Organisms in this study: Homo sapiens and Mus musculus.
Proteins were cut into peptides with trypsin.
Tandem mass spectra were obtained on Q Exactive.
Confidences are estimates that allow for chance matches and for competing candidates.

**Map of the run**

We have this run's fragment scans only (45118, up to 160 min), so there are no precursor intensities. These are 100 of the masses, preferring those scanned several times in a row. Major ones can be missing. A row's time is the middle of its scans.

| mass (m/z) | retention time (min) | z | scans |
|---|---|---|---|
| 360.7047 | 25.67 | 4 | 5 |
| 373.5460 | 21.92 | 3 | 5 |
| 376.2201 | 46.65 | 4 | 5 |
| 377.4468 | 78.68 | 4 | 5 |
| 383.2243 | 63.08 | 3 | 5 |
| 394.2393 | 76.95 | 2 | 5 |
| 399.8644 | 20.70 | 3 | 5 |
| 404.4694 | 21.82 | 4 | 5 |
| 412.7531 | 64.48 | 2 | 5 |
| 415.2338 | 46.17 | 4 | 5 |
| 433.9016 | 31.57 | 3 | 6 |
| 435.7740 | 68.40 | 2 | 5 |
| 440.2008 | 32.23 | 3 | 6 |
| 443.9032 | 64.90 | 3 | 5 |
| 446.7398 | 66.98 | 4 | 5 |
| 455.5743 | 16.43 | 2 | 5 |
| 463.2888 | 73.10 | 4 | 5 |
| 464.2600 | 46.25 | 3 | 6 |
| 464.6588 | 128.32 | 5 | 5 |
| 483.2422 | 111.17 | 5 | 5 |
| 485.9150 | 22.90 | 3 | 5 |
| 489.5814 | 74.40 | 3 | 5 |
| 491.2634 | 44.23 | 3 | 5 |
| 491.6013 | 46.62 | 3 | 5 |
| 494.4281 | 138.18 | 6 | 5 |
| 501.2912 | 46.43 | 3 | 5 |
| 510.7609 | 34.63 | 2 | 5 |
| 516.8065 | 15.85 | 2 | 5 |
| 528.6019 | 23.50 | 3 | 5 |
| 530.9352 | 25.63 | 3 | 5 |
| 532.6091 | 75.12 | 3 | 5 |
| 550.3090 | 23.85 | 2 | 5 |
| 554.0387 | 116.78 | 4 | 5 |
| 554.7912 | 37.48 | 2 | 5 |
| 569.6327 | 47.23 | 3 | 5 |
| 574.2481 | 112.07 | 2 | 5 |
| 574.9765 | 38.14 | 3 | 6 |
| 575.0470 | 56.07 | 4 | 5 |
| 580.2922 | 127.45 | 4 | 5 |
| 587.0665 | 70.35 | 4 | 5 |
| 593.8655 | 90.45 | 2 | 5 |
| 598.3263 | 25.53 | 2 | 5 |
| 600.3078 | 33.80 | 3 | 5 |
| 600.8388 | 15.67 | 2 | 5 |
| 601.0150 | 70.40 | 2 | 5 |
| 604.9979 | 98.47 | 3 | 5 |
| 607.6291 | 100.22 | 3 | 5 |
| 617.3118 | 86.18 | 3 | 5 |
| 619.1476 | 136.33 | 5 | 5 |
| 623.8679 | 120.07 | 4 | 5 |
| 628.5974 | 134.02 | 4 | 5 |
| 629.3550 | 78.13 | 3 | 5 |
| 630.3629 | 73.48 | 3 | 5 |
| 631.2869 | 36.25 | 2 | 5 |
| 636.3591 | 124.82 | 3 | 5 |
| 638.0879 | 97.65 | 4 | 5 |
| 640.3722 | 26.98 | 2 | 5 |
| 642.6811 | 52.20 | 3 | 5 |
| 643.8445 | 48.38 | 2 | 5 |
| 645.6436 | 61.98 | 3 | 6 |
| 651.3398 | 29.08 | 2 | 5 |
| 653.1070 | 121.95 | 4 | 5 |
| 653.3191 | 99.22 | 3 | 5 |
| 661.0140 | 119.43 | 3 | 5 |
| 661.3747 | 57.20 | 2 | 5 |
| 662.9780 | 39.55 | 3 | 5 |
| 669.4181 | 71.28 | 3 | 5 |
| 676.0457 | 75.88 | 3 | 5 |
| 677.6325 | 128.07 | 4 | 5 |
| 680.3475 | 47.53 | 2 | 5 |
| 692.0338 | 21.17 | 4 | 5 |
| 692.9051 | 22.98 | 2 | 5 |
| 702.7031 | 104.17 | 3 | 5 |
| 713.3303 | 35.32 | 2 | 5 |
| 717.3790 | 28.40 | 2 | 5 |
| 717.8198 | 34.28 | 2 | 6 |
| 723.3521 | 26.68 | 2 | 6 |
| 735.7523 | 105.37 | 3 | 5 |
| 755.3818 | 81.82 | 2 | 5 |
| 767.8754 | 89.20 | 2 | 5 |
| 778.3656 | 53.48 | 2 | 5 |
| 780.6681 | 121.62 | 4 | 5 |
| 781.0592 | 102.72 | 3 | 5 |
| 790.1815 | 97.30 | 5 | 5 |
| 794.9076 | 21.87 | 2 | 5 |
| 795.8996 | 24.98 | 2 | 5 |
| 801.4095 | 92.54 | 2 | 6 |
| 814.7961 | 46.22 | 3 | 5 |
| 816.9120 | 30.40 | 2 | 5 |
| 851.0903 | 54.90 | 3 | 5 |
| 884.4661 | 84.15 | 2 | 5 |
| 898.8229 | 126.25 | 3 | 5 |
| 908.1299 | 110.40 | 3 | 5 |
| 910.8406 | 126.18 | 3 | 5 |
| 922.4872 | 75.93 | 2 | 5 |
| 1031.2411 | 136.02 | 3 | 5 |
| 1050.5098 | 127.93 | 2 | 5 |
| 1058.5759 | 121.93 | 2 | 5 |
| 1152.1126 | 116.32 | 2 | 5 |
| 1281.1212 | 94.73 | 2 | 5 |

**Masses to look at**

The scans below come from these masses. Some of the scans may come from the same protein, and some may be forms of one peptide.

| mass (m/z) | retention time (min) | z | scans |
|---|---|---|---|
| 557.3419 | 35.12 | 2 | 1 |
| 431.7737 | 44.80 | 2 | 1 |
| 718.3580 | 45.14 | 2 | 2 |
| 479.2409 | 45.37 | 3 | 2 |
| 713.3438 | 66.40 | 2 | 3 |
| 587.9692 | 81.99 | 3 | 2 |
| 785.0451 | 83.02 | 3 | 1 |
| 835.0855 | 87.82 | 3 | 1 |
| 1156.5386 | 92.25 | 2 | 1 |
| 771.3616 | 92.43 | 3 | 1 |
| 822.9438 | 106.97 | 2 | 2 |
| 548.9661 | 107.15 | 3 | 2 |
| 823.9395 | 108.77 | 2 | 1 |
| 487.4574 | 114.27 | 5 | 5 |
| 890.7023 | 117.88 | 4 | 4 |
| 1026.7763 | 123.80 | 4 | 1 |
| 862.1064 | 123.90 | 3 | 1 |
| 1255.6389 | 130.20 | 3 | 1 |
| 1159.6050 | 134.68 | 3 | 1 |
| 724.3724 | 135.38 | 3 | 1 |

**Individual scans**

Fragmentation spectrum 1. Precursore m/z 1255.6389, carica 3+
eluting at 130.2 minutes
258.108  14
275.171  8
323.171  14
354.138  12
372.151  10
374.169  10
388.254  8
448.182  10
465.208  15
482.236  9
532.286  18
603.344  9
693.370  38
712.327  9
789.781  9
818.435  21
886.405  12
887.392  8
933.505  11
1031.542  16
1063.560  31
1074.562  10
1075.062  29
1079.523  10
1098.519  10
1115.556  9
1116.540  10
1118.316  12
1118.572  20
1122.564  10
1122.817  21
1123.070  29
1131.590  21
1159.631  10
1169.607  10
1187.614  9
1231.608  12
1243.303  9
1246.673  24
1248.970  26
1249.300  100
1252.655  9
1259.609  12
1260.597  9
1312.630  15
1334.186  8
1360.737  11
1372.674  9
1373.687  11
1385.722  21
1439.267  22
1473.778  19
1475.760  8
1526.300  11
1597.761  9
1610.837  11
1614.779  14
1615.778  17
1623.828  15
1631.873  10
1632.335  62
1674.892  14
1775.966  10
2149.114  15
Top candidate: EQNKPDSSPLYIQNPFETSLN(+0.98)ISKNVSQSQLQK via the M+2 peak
Confidence: 85%
Alternative assignments: another sequence or form, 15%
Source protein: Poly(A) RNA polymerase, mitochondrial (MTPAP, Q9NVV4)
Marked peaks: b(2) 258.108; y(2) 275.171; b(3)-H2O 354.138; b(3) 372.151; internal-PFE 374.169; y(3) 388.254; b(4)-H2O 482.236; y(5) 603.344; b(6) 712.327; y(7) 818.435; y(9) 1031.542; y(19) 2+ 1075.062; b(19)-H2O 2+ 1079.523; y(20)-H2O 2+ 1123.070; y(10) 1159.631; y(21)-NH3 2+ 1187.614; y(11) 1246.673; precursor-H2O 3+ 1248.970; precursor-NH3 3+ 1249.300; y(22) 2+ 1252.655; b(11) 1259.609; y(23) 2+ 1334.186; b(12) 1372.674; b(12) isotope 1373.687; y(25) 2+ 1439.267; y(26)-H2O 2+ 1473.778; y(27) 2+ 1526.300; b(14)-NH3 1597.761; b(14) 1614.779; b(29)-NH3 2+ 1615.778; y(29)-NH3 2+ 1623.828; y(29) 2+ 1632.335; y(15) 1674.892; y(16) 1775.966; y(19) 2149.114

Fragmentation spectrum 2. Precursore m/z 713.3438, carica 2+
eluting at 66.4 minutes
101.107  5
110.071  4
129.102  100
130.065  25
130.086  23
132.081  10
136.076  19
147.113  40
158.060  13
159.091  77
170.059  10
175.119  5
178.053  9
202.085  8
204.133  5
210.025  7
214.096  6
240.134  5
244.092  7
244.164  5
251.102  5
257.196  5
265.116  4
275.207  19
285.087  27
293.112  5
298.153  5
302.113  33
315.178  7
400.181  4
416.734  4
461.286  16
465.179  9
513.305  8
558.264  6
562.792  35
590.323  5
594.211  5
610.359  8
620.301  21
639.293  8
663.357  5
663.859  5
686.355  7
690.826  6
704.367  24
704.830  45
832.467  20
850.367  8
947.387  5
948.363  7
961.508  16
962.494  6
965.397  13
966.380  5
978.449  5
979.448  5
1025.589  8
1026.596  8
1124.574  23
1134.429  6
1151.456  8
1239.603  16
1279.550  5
Top candidate: WDYEKNEWKK
Confidence: 99%
Alternative assignments: none
Source protein: Cytochrome c oxidase subunit 4 isoform 1, mitochondrial (COX4I1, P13073)
Marked peaks: imm(K) 101.107; y(1)-H2O 129.102; y(1)-NH3 130.086; imm(Y) 136.076; y(1) 147.113; imm(W) 159.091; internal-NE 244.092; y(2)-H2O 257.196; internal-YE-CO 265.116; y(2) 275.207; internal-YE 293.112; b(2) 302.113; y(6) 2+ 416.734; y(3) 461.286; b(3) 465.179; internal-KNEW 558.264; y(8) 2+ 562.792; y(4) 590.323; b(4) 594.211; y(9) 2+ 620.301; y(5)-H2O 686.355; y(5) 704.367; precursor-NH3 2+ 704.830; y(6) 832.467; b(7)-H2O 947.387; b(7)-NH3 948.363; y(7) 961.508; b(7) 965.397; y(8) 1124.574; y(9) 1239.603; b(9) 1279.550

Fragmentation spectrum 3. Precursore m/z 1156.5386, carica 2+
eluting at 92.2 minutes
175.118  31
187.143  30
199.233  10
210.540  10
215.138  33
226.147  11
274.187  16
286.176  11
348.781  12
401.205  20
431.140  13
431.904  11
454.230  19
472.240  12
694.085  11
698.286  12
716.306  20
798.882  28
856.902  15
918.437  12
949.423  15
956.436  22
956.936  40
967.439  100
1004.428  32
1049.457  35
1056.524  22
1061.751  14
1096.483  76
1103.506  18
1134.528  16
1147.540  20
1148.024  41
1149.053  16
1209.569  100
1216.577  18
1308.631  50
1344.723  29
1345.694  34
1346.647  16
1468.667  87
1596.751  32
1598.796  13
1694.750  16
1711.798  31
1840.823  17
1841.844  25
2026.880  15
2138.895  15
Top candidate: TLADAEDKC(+57.02)VIEGNNC(+57.02)TFVR
Confidence: 99%
Alternative assignments: none
Source protein: Poly(A) RNA polymerase, mitochondrial (MTPAP, Q9NVV4)
Marked peaks: y(1) 175.118; a(2) 187.143; b(2) 215.138; y(2) 274.187; b(3) 286.176; b(4) 401.205; internal-DAED 431.140; b(5)-H2O 454.230; b(5) 472.240; b(7)-H2O 698.286; b(7) 716.306; y(13) 2+ 798.882; y(8)-H2O 949.423; y(16) 2+ 956.436; y(16) 2+ isotope 956.936; y(8) 967.439; b(9) 1004.428; y(18) 2+ 1049.457; y(9) 1096.483; b(10) 1103.506; precursor-H2O 2+ 1147.540; precursor-NH3 2+ 1148.024; y(10) 1209.569; b(11) 1216.577; y(11) 1308.631; y(12) 1468.667; y(13) 1596.751; y(14)-NH3 1694.750; y(14) 1711.798; y(15) 1840.823; y(17) 2026.880

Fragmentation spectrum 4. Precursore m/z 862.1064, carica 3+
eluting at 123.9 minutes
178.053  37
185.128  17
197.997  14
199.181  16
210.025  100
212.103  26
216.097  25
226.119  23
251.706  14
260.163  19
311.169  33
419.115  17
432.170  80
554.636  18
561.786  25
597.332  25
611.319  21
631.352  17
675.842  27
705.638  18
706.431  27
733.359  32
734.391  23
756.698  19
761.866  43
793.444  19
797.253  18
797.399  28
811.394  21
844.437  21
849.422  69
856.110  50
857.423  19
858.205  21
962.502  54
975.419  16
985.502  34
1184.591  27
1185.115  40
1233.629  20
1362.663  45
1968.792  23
Top candidate: SQGLDSRLQHVEDGVLSMQVASAR via the M+1 peak
Confidence: 90%
Alternative assignments: none
Source protein: Cytoskeleton-associated protein 4 (CKAP4, Q07065)
Marked peaks: b(2) 216.097; b(10) 2+ 561.786; b(11) 2+ 611.319; y(6) 631.352; b(12) 2+ 675.842; b(13) 2+ 733.359; b(14) 2+ 761.866; b(15) 2+ 811.394; y(8) 849.422; y(9) 962.502; b(9) 985.502; y(22) 2+ 1184.591; y(12) 1233.629; y(13) 1362.663

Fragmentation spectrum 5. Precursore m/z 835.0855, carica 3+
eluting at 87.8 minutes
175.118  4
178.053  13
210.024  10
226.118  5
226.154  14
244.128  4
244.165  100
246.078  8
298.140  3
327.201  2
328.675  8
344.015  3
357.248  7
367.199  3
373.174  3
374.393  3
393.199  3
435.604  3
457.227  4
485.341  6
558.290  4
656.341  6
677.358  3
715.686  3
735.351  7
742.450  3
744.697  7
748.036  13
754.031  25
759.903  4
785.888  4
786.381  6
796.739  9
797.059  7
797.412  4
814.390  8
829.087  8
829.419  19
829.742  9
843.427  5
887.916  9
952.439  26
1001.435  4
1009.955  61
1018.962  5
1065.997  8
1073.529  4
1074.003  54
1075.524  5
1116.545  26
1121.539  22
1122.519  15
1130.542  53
Top candidate: DLRRDEQPSGSVETGFEDKIPK
Confidence: 99%
Alternative assignments: none
Source protein: Poly(A) RNA polymerase, mitochondrial (MTPAP, Q9NVV4)
Marked peaks: internal-QP 226.118; y(2)-H2O 226.154; internal-DK 244.128; y(2) 244.165; b(5) 2+ 328.675; y(3) 357.248; internal-EDK 373.174; b(6) 2+ 393.199; b(7) 2+ 457.227; y(4) 485.341; b(5) 656.341; b(13) 2+ 735.351; y(21) 3+ 796.739; b(15) 2+ 814.390; precursor-H2O 3+ 829.087; precursor-NH3 3+ 829.419; b(16) 2+ 887.916; b(17) 2+ 952.439; b(18)-NH3 2+ 1001.435; b(18) 2+ 1009.955; b(19) 2+ 1074.003; b(20)-H2O 2+ 1121.539; b(20) 2+ 1130.542

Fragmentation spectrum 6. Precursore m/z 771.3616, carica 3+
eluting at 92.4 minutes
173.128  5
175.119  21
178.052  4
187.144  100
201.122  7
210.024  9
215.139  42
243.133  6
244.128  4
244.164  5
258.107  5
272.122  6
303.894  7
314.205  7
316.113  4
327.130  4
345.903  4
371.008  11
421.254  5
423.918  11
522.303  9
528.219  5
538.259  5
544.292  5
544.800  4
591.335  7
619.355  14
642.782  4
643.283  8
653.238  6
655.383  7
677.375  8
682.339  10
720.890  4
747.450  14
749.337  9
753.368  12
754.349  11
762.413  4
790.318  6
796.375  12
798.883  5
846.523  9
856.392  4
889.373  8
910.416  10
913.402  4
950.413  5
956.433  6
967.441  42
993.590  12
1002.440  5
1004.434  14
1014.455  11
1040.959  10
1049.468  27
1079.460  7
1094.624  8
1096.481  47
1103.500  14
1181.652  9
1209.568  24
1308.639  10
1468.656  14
Same neutral mass as scan 3, in a different charge state and at about the same time. Shared peaks include that scan's y(8), y(9), y(10), y(11), y(12), y(13) 2+, y(16) 2+ and y(18) 2+.
Top candidate: TLADAEDKC(+57.02)VIEGNNC(+57.02)TFVR
Confidence: 99%
Alternative assignments: none
Source protein: Poly(A) RNA polymerase, mitochondrial (MTPAP, Q9NVV4)
Marked peaks: y(1) 175.119; a(2) 187.144; b(2) 215.139; internal-IE 243.133; internal-DK 244.128; internal-ADA 258.107; internal-DAE 316.113; y(3) 421.254; y(4) 522.303; y(5) 682.339; y(6) 796.375; y(13) 2+ 798.883; y(14) 2+ 856.392; y(7) 910.416; y(8)-NH3 950.413; y(16) 2+ 956.433; y(8) 967.441; b(9) 1004.434; y(18)-NH3 2+ 1040.959; y(18) 2+ 1049.468; y(9)-NH3 1079.460; y(9) 1096.481; b(10) 1103.500; y(10) 1209.568; y(11) 1308.639; y(12) 1468.656

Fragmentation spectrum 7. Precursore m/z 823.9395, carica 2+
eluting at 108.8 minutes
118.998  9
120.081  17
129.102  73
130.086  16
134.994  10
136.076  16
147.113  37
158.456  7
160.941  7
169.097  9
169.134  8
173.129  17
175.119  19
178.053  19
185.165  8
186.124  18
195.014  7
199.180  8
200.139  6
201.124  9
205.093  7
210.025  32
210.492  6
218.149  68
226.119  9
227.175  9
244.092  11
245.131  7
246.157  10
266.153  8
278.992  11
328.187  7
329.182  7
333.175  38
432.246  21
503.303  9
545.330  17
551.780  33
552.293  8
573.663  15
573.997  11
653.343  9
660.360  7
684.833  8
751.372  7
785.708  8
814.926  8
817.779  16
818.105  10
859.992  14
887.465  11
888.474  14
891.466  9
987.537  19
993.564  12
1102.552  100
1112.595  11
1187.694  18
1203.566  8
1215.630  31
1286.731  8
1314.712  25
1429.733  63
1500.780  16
Top candidate: LIDRENFVDIVDAK
Confidence: 99%
Alternative assignments: none
Source protein: Cytochrome c oxidase assembly factor 1 homolog (COA1, Q9GZY4)
Marked peaks: imm(F) 120.081; y(1)-H2O 129.102; y(1)-NH3 130.086; y(1) 147.113; a(2) 199.180; y(2)-H2O 200.139; y(2)-NH3 201.124; y(2) 218.149; b(2) 227.175; internal-EN 244.092; internal-VDI 328.187; y(3) 333.175; y(4) 432.246; y(5) 545.330; b(9) 2+ 551.780; y(11) 2+ 653.343; y(6) 660.360; precursor-H2O 2+ 814.926; b(7) 888.474; b(8) 987.537; b(9) 1102.552; b(10) 1215.630; b(11) 1314.712; b(12) 1429.733; b(13) 1500.780

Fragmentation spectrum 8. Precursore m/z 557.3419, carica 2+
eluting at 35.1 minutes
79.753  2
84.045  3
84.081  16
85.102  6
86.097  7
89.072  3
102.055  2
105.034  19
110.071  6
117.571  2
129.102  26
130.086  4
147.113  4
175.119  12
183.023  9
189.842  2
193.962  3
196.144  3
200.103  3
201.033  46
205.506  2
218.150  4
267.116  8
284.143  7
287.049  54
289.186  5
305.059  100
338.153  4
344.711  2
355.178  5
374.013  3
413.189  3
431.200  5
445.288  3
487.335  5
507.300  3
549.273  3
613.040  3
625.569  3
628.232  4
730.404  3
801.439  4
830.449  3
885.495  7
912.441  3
Top candidate: KLGEAAVRAAK
Confidence: 60%
Alternative assignments: another sequence or form, 40%
Source protein: Methylcrotonoyl-CoA carboxylase subunit alpha, mitochondrial (MCCC1, Q96RQ3), if the peptide is right
Marked peaks: imm(E-H2O) 84.045; imm(K-NH3) 84.081; imm(L/I) 86.097; imm(E) 102.055; y(1)-H2O 129.102; y(1)-NH3 130.086; y(1) 147.113; y(2) 218.150; y(3) 289.186; y(4) 445.288

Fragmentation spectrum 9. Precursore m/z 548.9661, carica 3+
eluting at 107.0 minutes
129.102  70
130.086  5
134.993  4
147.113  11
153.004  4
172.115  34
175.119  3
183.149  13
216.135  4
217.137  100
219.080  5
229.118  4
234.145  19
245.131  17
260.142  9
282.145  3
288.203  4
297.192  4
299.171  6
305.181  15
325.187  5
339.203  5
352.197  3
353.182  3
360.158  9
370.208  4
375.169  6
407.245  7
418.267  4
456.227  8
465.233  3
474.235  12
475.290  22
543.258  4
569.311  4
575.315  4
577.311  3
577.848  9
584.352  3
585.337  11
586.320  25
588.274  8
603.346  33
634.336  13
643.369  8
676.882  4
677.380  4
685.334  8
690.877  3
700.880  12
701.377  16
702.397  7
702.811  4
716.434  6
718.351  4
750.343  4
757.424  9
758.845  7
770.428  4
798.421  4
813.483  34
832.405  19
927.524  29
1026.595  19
Top candidate: MLDMKVNPIQGLASK
Confidence: 99%
Alternative assignments: none
Source protein: Cytochrome c oxidase subunit 4 isoform 1, mitochondrial (COX4I1, P13073)
Marked peaks: y(1)-H2O 129.102; y(1)-NH3 130.086; y(1) 147.113; y(2)-H2O 216.135; a(2) 217.137; internal-LD 229.118; y(2) 234.145; b(2) 245.131; internal-MK 260.142; internal-IQG 299.171; y(3) 305.181; internal-NPI 325.187; internal-PIQ 339.203; b(3) 360.158; internal-QGLA 370.208; internal-DMK 375.169; y(8) 2+ 407.245; y(4) 418.267; b(8)-H2O 2+ 456.227; b(8) 2+ 465.233; internal-DMKV 474.235; y(5) 475.290; y(11) 2+ 577.848; y(6)-H2O 585.337; y(6)-NH3 586.320; y(6) 603.346; y(12) 2+ 643.369; y(13) 2+ 700.880; y(13) 2+ isotope 701.377; y(7) 716.434; y(14) 2+ 757.424; y(8) 813.483; b(7) 832.405; y(9) 927.524; y(10) 1026.595

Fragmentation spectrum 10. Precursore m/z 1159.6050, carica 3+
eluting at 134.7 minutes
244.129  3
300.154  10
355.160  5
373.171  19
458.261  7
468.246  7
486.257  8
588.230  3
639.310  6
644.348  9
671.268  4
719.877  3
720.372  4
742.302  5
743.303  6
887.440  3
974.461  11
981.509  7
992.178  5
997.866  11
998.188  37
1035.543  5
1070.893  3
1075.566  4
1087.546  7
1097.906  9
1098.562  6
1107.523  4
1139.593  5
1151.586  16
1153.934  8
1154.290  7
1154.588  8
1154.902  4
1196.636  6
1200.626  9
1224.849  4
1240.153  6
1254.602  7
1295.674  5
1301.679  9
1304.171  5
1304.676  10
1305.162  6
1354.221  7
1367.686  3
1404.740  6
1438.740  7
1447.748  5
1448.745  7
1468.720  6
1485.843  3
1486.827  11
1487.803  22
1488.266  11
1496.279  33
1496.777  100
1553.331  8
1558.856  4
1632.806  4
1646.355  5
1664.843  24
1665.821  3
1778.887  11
Top candidate: SVGELPSTVESLQKVQEQVHTLLSQDQAQAAR
Confidence: 90%
Alternative assignments: none
Source protein: Cytoskeleton-associated protein 4 (CKAP4, Q07065)
Marked peaks: b(3) 244.129; internal-GEL 300.154; b(4)-H2O 355.160; b(4) 373.171; a(5) 458.261; b(5)-H2O 468.246; b(5) 486.257; y(6) 644.348; y(13) 2+ 719.877; y(8) 887.440; y(9) 974.461; y(19) 2+ 1075.566; y(10) 1087.546; y(20) 2+ 1139.593; precursor-NH3 3+ 1153.934; y(11) 1200.626; b(24) 2+ 1295.674; y(12) 1301.679; y(23) 2+ 1304.171; y(23) 2+ isotope 1304.676; y(13) 1438.740; y(26) 2+ 1447.748; y(27) 2+ 1496.279; y(27) 2+ isotope 1496.777
Likely also present: QVEGKNPVTIFSLATNEMWR/2 at m/z 1160.59, with y(9) 1107.523; y(12) 1468.720; y(14) 1664.843; y(15) 1778.887

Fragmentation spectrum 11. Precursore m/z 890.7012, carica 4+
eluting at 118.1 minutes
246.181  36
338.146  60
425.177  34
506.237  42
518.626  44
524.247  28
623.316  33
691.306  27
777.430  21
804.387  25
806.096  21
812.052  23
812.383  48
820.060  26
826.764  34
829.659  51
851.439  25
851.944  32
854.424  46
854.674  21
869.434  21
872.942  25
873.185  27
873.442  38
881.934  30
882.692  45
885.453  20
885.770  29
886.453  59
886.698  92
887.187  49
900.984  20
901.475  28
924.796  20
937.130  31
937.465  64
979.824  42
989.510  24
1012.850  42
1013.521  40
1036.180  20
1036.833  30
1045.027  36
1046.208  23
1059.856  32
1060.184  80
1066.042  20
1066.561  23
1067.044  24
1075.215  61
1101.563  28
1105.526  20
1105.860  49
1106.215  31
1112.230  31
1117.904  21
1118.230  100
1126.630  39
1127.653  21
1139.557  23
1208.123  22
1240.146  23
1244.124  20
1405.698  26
Top candidate: AHESVVKSEDFSLPAYMDRRDHPLPEVAHVK
Confidence: 90%
Alternative assignments: none
Source protein: Cytochrome c oxidase subunit 4 isoform 1, mitochondrial (COX4I1, P13073)
Marked peaks: y(2) 246.181; b(3) 338.146; b(4) 425.177; b(5)-H2O 506.237; y(13) 3+ 518.626; b(5) 524.247; b(6) 623.316; y(13) 2+ 777.430; b(21) 3+ 812.052; b(21) 3+ isotope 812.383; y(21) 3+ 826.764; y(30) 4+ 872.942; precursor-NH3 4+ 886.453; precursor-NH3 4+ isotope 886.698; y(24) 3+ 937.130; y(24) 3+ isotope 937.465; y(25) 3+ 979.824; y(26) 3+ 1012.850; b(27) 3+ 1036.180; b(28) 3+ 1059.856; b(28) 3+ isotope 1060.184; y(18) 2+ 1066.042; b(29) 3+ 1105.526; b(29) 3+ isotope 1105.860; y(29) 3+ 1117.904; y(10) 1126.630

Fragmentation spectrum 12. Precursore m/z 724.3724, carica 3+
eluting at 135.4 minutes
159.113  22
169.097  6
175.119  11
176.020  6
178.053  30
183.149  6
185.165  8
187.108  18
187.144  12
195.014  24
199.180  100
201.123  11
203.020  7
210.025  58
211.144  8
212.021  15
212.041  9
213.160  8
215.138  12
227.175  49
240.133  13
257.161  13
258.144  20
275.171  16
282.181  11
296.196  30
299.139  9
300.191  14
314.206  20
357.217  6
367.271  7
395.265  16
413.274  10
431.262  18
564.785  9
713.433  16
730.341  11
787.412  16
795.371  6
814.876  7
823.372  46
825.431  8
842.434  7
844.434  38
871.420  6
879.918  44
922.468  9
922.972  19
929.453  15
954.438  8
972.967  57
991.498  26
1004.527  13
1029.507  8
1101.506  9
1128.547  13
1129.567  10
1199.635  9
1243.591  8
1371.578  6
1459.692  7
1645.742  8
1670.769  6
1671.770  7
Top candidate: ILSVLGECLDHFGPGCVGVQK
Confidence: 99%
Alternative assignments: none
Source protein: Poly(A) RNA polymerase, mitochondrial (MTPAP, Q9NVV4)
Marked peaks: internal-SV-CO 159.113; internal-SV-H2O 169.097; internal-VL-CO 185.165; internal-SV 187.108; a(2) 199.180; internal-LS 201.123; internal-VL 213.160; b(2) 227.175; y(2)-H2O 257.161; y(2)-NH3 258.144; y(2) 275.171; internal-LSV-H2O 282.181; b(3)-H2O 296.196; internal-LSV 300.191; b(3) 314.206; y(3)-NH3 357.217; b(4)-H2O 395.265; b(4) 413.274; y(4) 431.262; y(11) 2+ 564.785; y(14) 2+ 730.341; y(8) 787.412; y(16) 2+ 823.372; y(9) 844.434; y(17) 2+ 879.918; y(18) 2+ 929.453; y(19) 2+ 972.967; y(10) 991.498; y(20) 2+ 1029.507; y(11) 1128.547; y(12) 1243.591; y(14) 1459.692; y(16) 1645.742

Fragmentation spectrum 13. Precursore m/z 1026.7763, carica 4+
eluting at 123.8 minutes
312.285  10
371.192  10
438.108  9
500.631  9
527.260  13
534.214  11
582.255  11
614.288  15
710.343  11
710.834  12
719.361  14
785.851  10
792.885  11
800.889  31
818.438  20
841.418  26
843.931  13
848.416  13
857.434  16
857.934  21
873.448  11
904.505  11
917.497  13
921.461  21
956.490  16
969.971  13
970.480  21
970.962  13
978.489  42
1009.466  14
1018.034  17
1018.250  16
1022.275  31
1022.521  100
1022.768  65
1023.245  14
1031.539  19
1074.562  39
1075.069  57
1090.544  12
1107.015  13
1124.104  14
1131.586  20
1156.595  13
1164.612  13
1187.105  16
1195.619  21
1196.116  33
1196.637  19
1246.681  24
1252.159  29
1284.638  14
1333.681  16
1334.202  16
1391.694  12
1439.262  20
Top candidate: QGREQNKPDSSPLYIQNPFETSLNISKNVSQSQLQK via the M+1 peak
Confidence: 90%
Alternative assignments: none
Source protein: Poly(A) RNA polymerase, mitochondrial (MTPAP, Q9NVV4)
Marked peaks: b(9) 2+ 527.260; b(5)-NH3 582.255; b(11) 2+ 614.288; b(13)-H2O 2+ 710.343; b(13)-NH3 2+ 710.834; b(13) 2+ 719.361; b(14) 2+ 800.889; y(7) 818.438; b(7) 841.418; b(15)-H2O 2+ 848.416; b(15) 2+ 857.434; b(15) 2+ isotope 857.934; y(8) 917.497; b(16) 2+ 921.461; b(17)-NH3 2+ 969.971; b(17)-NH3 2+ isotope 970.480; b(17) 2+ 978.489; precursor-NH3 4+ 1022.275; precursor-NH3 4+ isotope 1022.521; precursor-NH3 4+ 2nd isotope 1022.768; y(9) 1031.539; y(19) 2+ 1074.562; y(19) 2+ isotope 1075.069; y(20) 2+ 1131.586; y(21)-NH3 2+ 1187.105; y(21) 2+ 1195.619; y(21) 2+ isotope 1196.116; y(11) 1246.681; y(22) 2+ 1252.159; y(23) 2+ 1333.681

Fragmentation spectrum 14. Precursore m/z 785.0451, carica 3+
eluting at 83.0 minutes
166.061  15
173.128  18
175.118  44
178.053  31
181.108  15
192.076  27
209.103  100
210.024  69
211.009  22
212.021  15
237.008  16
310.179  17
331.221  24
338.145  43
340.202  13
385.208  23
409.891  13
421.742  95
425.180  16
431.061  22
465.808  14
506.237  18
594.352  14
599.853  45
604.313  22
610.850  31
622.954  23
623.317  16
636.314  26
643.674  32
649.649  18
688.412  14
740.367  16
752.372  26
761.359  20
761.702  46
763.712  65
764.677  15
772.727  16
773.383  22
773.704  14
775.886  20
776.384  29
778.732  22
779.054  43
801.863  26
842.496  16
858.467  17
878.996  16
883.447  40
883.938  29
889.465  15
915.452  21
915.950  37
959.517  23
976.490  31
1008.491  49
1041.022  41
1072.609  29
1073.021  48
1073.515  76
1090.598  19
Compared with scan 11, the neutral mass is about 1206.66 Da lighter. The peaks in common include that scan's b(3), b(4) and b(6).
Top candidate: AHESVVKSEDFSLPAYM(+15.99)DRR
Confidence: 90%
Alternative assignments: none
Source protein: Cytochrome c oxidase subunit 4 isoform 1, mitochondrial (COX4I1, P13073)
Marked peaks: y(1) 175.118; a(2) 181.108; b(2) 209.103; y(2) 331.221; b(3) 338.145; b(4) 425.180; b(5)-H2O 506.237; y(10)-CH4SO 2+ 604.313; b(6) 623.317; y(10) 2+ 636.314; precursor-CH4SO 3+ 763.712; precursor-H2O 3+ 779.054; y(13) 2+ 801.863; y(15)-CH4SO 2+ 883.447; y(15) 2+ 915.452; y(15) 2+ isotope 915.950; y(17) 2+ 1008.491; y(18)-CH4SO 2+ 1041.022; y(18) 2+ 1073.021; y(18) 2+ isotope 1073.515

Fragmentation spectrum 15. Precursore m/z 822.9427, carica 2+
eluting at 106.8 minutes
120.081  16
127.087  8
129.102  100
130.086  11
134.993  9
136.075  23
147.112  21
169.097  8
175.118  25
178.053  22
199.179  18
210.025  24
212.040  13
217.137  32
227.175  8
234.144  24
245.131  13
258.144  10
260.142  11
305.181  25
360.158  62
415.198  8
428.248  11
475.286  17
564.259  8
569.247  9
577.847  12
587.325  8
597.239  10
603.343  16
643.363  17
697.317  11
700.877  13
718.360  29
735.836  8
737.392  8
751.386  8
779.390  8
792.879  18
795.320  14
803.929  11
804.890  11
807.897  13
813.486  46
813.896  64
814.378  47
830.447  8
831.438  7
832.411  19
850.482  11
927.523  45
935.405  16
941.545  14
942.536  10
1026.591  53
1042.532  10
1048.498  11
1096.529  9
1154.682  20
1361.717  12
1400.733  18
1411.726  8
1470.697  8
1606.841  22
The same neutral mass as scan 9, in a different charge state and at about the same time. Recurring here: that scan's y(5), y(6), y(8), y(9), y(10), y(11) 2+, y(12) 2+ and y(13) 2+.
Top candidate: MLDMKVNPIQGLASK
Confidence: 99%
Alternative assignments: none
Source protein: Cytochrome c oxidase subunit 4 isoform 1, mitochondrial (COX4I1, P13073)
Marked peaks: y(1)-H2O 129.102; y(1)-NH3 130.086; y(1) 147.112; a(2) 217.137; y(2) 234.144; b(2) 245.131; internal-MK 260.142; y(3) 305.181; b(3) 360.158; y(5) 475.286; y(11) 2+ 577.847; y(6) 603.343; y(12) 2+ 643.363; y(13) 2+ 700.877; b(6) 718.360; y(8) 813.486; b(7) 832.411; y(9) 927.523; y(10) 1026.591; b(9) 1042.532; y(11) 1154.682; b(13) 1411.726

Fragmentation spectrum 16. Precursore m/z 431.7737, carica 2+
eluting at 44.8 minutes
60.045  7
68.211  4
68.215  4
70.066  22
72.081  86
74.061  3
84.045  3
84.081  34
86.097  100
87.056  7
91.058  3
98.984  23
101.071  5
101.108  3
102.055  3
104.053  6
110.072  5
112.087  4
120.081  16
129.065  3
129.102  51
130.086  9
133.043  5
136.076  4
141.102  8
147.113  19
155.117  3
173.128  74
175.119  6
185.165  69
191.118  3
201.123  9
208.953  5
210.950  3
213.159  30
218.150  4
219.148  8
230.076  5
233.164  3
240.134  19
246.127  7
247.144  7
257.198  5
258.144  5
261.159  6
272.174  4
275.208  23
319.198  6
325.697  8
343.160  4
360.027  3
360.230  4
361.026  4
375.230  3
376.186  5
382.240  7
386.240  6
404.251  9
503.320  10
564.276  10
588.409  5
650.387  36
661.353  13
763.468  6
Top candidate: VLFVEKK
Confidence: 99%
Alternative assignments: none
Source protein: Large ribosomal subunit protein bL33m (MRPL33, O75394)
Marked peaks: imm(V) 72.081; imm(E-H2O) 84.045; imm(K-NH3) 84.081; imm(L/I) 86.097; imm(K) 101.108; imm(E) 102.055; imm(F) 120.081; y(1)-H2O 129.102; y(1)-NH3 130.086; y(1) 147.113; a(2) 185.165; b(2) 213.159; internal-FV-CO 219.148; internal-LF-CO 233.164; internal-EK-H2O 240.134; internal-FV 247.144; y(2)-H2O 257.198; internal-EK 258.144; internal-LF 261.159; y(2) 275.208; y(5) 2+ 325.697; b(3) 360.230; internal-FVE 376.186; y(6) 2+ 382.240; y(3)-H2O 386.240; y(3) 404.251; y(4) 503.320; y(5) 650.387; y(6) 763.468

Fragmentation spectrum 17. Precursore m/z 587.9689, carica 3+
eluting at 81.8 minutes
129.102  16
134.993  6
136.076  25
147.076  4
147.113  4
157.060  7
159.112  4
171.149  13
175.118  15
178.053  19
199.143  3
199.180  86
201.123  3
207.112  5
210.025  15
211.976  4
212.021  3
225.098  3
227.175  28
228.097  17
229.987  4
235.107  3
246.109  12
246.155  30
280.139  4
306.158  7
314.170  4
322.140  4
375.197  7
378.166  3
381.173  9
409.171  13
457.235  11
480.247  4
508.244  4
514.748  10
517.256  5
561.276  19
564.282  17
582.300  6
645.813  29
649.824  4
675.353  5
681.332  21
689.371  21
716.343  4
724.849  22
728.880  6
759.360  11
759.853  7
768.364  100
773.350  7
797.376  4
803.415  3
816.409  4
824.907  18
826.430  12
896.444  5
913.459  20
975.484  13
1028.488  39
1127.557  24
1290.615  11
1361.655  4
Top candidate: LLSSAYVDSHKWEAR
Confidence: 99%
Alternative assignments: none
Source protein: Small ribosomal subunit protein mS27 (MRPS27, Q92552)
Marked peaks: imm(Y) 136.076; y(1) 175.118; a(2) 199.180; internal-LS 201.123; internal-AY-CO 207.112; internal-SH 225.098; b(2) 227.175; internal-SSA-H2O 228.097; internal-AY 235.107; internal-SSA 246.109; y(2) 246.155; internal-SAY 322.140; y(3) 375.197; internal-YVD 378.166; internal-SSAY 409.171; y(7) 2+ 457.235; y(8) 2+ 514.748; y(4) 561.276; y(9) 2+ 564.282; y(10) 2+ 645.813; y(11) 2+ 681.332; y(5) 689.371; y(12) 2+ 724.849; y(13)-H2O 2+ 759.360; y(13)-NH3 2+ 759.853; y(13) 2+ 768.364; y(14) 2+ 824.907; y(6) 826.430; y(7) 913.459; y(8) 1028.488; y(9) 1127.557; y(10) 1290.615; y(11) 1361.655

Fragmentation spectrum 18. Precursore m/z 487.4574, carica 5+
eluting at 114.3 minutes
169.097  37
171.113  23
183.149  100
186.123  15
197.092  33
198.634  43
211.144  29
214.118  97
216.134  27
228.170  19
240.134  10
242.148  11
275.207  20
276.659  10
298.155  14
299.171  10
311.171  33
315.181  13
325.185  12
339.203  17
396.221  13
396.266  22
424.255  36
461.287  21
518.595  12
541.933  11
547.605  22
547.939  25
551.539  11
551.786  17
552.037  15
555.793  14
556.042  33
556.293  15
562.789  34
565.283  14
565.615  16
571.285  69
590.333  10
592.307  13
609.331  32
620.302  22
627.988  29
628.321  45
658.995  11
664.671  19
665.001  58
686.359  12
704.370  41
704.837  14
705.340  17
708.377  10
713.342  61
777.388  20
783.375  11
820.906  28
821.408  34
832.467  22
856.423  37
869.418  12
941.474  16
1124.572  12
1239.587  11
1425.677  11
Against scan 2, this peptide measures about 1007.58 Da heavier. Shared peaks include scan 2's y(3), y(4), y(5), y(6), y(8), y(8) 2+, y(9) and y(9) 2+.
Top candidate: VNPIQGLASKWDYEKNEWKK
Confidence: 99%
Alternative assignments: none
Source protein: Cytochrome c oxidase subunit 4 isoform 1, mitochondrial (COX4I1, P13073)
Marked peaks: internal-GL 171.113; internal-PI-CO 183.149; a(2) 186.123; b(2)-NH3 197.092; internal-PI 211.144; b(2) 214.118; internal-SK 216.134; internal-IQ 242.148; y(2) 275.207; internal-IQG 299.171; b(3) 311.171; internal-KW 315.181; internal-NPI 325.185; internal-PIQ 339.203; internal-PIQG 396.221; b(4) 424.255; y(3) 461.287; y(11) 3+ 518.595; y(12) 3+ 547.605; y(12) 3+ isotope 547.939; y(8) 2+ 562.789; y(13) 3+ 571.285; y(4) 590.333; b(6)-NH3 592.307; b(6) 609.331; y(9) 2+ 620.302; y(15) 3+ 627.988; y(15) 3+ isotope 628.321; y(5)-H2O 686.359; y(5) 704.370; y(10) 2+ 713.342; y(11) 2+ 777.388; y(12) 2+ 820.906; y(12) 2+ isotope 821.408; y(6) 832.467; y(13) 2+ 856.423; y(15) 2+ 941.474; y(8) 1124.572; y(9) 1239.587; y(10) 1425.677

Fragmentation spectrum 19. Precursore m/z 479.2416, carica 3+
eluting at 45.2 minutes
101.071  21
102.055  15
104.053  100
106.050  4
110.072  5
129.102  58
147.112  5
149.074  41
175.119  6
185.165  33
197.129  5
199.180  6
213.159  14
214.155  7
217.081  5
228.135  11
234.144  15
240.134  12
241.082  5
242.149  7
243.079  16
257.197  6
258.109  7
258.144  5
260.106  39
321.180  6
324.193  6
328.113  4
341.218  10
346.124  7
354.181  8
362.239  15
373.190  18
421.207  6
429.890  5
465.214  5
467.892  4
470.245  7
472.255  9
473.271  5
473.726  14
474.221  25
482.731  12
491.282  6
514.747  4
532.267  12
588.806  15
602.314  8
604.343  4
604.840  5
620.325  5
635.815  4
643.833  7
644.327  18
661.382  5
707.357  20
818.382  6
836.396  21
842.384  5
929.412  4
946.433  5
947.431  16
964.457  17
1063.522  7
Top candidate: MQLVQESEEKKS
Confidence: 99%
Alternative assignments: none
Source protein: Protein PIGBOS1 (PIGBOS1, A0A0B4J2F0)
Marked peaks: imm(Q) 101.071; imm(E) 102.055; imm(M) 104.053; y(1) 106.050; internal-LV-CO 185.165; internal-LV 213.159; internal-QL-CO 214.155; internal-ES 217.081; internal-VQ 228.135; y(2) 234.144; internal-EK-H2O 240.134; internal-QL 242.149; b(2)-NH3 243.079; internal-KK 257.197; internal-QE 258.109; internal-EK 258.144; b(2) 260.106; internal-ESE-H2O 328.113; internal-QLV 341.218; internal-ESE 346.124; y(6) 2+ 354.181; y(3) 362.239; b(3) 373.190; b(4) 472.255; y(4)-H2O 473.271; y(8)-H2O 2+ 473.726; y(8)-NH3 2+ 474.221; y(8) 2+ 482.731; y(4) 491.282; y(9) 2+ 532.267; y(10) 2+ 588.806; y(5)-H2O 602.314; y(5) 620.325; y(11)-H2O 2+ 643.833; y(11)-NH3 2+ 644.327; y(6) 707.357; y(7)-H2O 818.382; y(7) 836.396; y(8)-NH3 947.431; y(8) 964.457; y(9) 1063.522

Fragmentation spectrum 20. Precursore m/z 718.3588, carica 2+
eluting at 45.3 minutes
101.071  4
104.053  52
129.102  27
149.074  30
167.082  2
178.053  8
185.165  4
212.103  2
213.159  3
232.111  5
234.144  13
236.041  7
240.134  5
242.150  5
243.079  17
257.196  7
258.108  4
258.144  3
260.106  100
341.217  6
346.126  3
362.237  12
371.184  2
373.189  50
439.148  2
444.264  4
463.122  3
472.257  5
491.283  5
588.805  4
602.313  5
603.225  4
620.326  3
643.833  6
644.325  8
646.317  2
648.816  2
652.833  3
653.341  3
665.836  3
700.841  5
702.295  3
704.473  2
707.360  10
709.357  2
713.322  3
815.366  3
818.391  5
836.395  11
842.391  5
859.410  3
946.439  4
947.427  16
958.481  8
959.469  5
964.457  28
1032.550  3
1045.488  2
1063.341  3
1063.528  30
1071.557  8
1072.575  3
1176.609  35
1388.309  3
The same neutral mass as scan 19, in a different charge state and at about the same time. The peaks in common include scan 19's y(3), y(4), y(5), y(6), y(7), y(8), y(9) and y(10) 2+.
Top candidate: MQLVQESEEKKS
Confidence: 99%
Alternative assignments: none
Source protein: Protein PIGBOS1 (PIGBOS1, A0A0B4J2F0)
Marked peaks: imm(Q) 101.071; imm(M) 104.053; internal-LV-CO 185.165; internal-LV 213.159; a(2) 232.111; y(2) 234.144; internal-EK-H2O 240.134; internal-QL 242.150; b(2)-NH3 243.079; internal-KK 257.196; internal-QE 258.108; internal-EK 258.144; b(2) 260.106; internal-QLV 341.217; internal-ESE 346.126; y(3) 362.237; b(3) 373.189; a(4) 444.264; b(4) 472.257; y(4) 491.283; y(10) 2+ 588.805; y(5)-H2O 602.313; y(5) 620.326; y(11)-H2O 2+ 643.833; y(11)-NH3 2+ 644.325; y(11) 2+ 652.833; y(11) 2+ isotope 653.341; b(11) 2+ 665.836; y(6) 707.360; precursor-H2O 2+ 709.357; y(7)-H2O 818.391; y(7) 836.395; y(8)-H2O 946.439; y(8)-NH3 947.427; y(8) 964.457; y(9) 1063.528; y(10) 1176.609

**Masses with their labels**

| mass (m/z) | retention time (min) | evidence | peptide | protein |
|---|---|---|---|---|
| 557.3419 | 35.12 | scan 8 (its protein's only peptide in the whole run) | KLGEAAVRAAK (uncertain) | MCCC1, if the peptide is right (rests on one peptide) |
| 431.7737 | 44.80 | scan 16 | VLFVEKK | MRPL33 |
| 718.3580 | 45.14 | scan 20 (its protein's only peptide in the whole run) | MQLVQESEEKKS | PIGBOS1 (rests on one peptide) |
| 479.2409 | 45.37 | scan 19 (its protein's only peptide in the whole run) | MQLVQESEEKKS | PIGBOS1 (rests on one peptide) |
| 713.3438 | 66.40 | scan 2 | WDYEKNEWKK | COX4I1 |
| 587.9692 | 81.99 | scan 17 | LLSSAYVDSHKWEAR | MRPS27 |
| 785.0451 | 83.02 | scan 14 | AHESVVKSEDFSLPAYM(+15.99)DRR | COX4I1 |
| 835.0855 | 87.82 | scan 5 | DLRRDEQPSGSVETGFEDKIPK | MTPAP |
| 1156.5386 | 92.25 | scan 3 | TLADAEDKC(+57.02)VIEGNNC(+57.02)TFVR | MTPAP |
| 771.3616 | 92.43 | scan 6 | TLADAEDKC(+57.02)VIEGNNC(+57.02)TFVR | MTPAP |
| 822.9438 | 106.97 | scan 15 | MLDMKVNPIQGLASK | COX4I1 |
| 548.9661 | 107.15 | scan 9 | MLDMKVNPIQGLASK | COX4I1 |
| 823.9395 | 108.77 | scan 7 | LIDRENFVDIVDAK | COA1 |
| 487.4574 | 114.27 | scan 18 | VNPIQGLASKWDYEKNEWKK | COX4I1 |
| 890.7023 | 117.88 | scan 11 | AHESVVKSEDFSLPAYMDRRDHPLPEVAHVK | COX4I1 |
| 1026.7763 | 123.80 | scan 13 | QGREQNKPDSSPLYIQNPFETSLNISKNVSQSQLQK via the M+1 peak | MTPAP |
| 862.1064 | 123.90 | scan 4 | SQGLDSRLQHVEDGVLSMQVASAR via the M+1 peak | CKAP4 |
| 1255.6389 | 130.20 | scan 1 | EQNKPDSSPLYIQNPFETSLN(+0.98)ISKNVSQSQLQK via the M+2 peak | MTPAP |
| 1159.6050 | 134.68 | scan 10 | SVGELPSTVESLQKVQEQVHTLLSQDQAQAAR | CKAP4 |
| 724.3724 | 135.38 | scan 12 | ILSVLGECLDHFGPGCVGVQK | MTPAP |

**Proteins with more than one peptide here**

- Scans 1, 3, 5, 6, 12 and 13: 5 peptides of Poly(A) RNA polymerase, mitochondrial (MTPAP, Q9NVV4). These scans cover residues 39-60, 284-304, 404-423 and 462-497 of its 582 residues.
- Scans 2, 9, 11, 14, 15 and 18: 5 peptides of Cytochrome c oxidase subunit 4 isoform 1, mitochondrial (COX4I1, P13073). These scans cover residues 23-53 and 145-169 of its 169 residues.
- Scans 4 and 10: 2 peptides of Cytoskeleton-associated protein 4 (CKAP4, Q07065). These scans cover residues 406-429 and 492-523 of its 602 residues.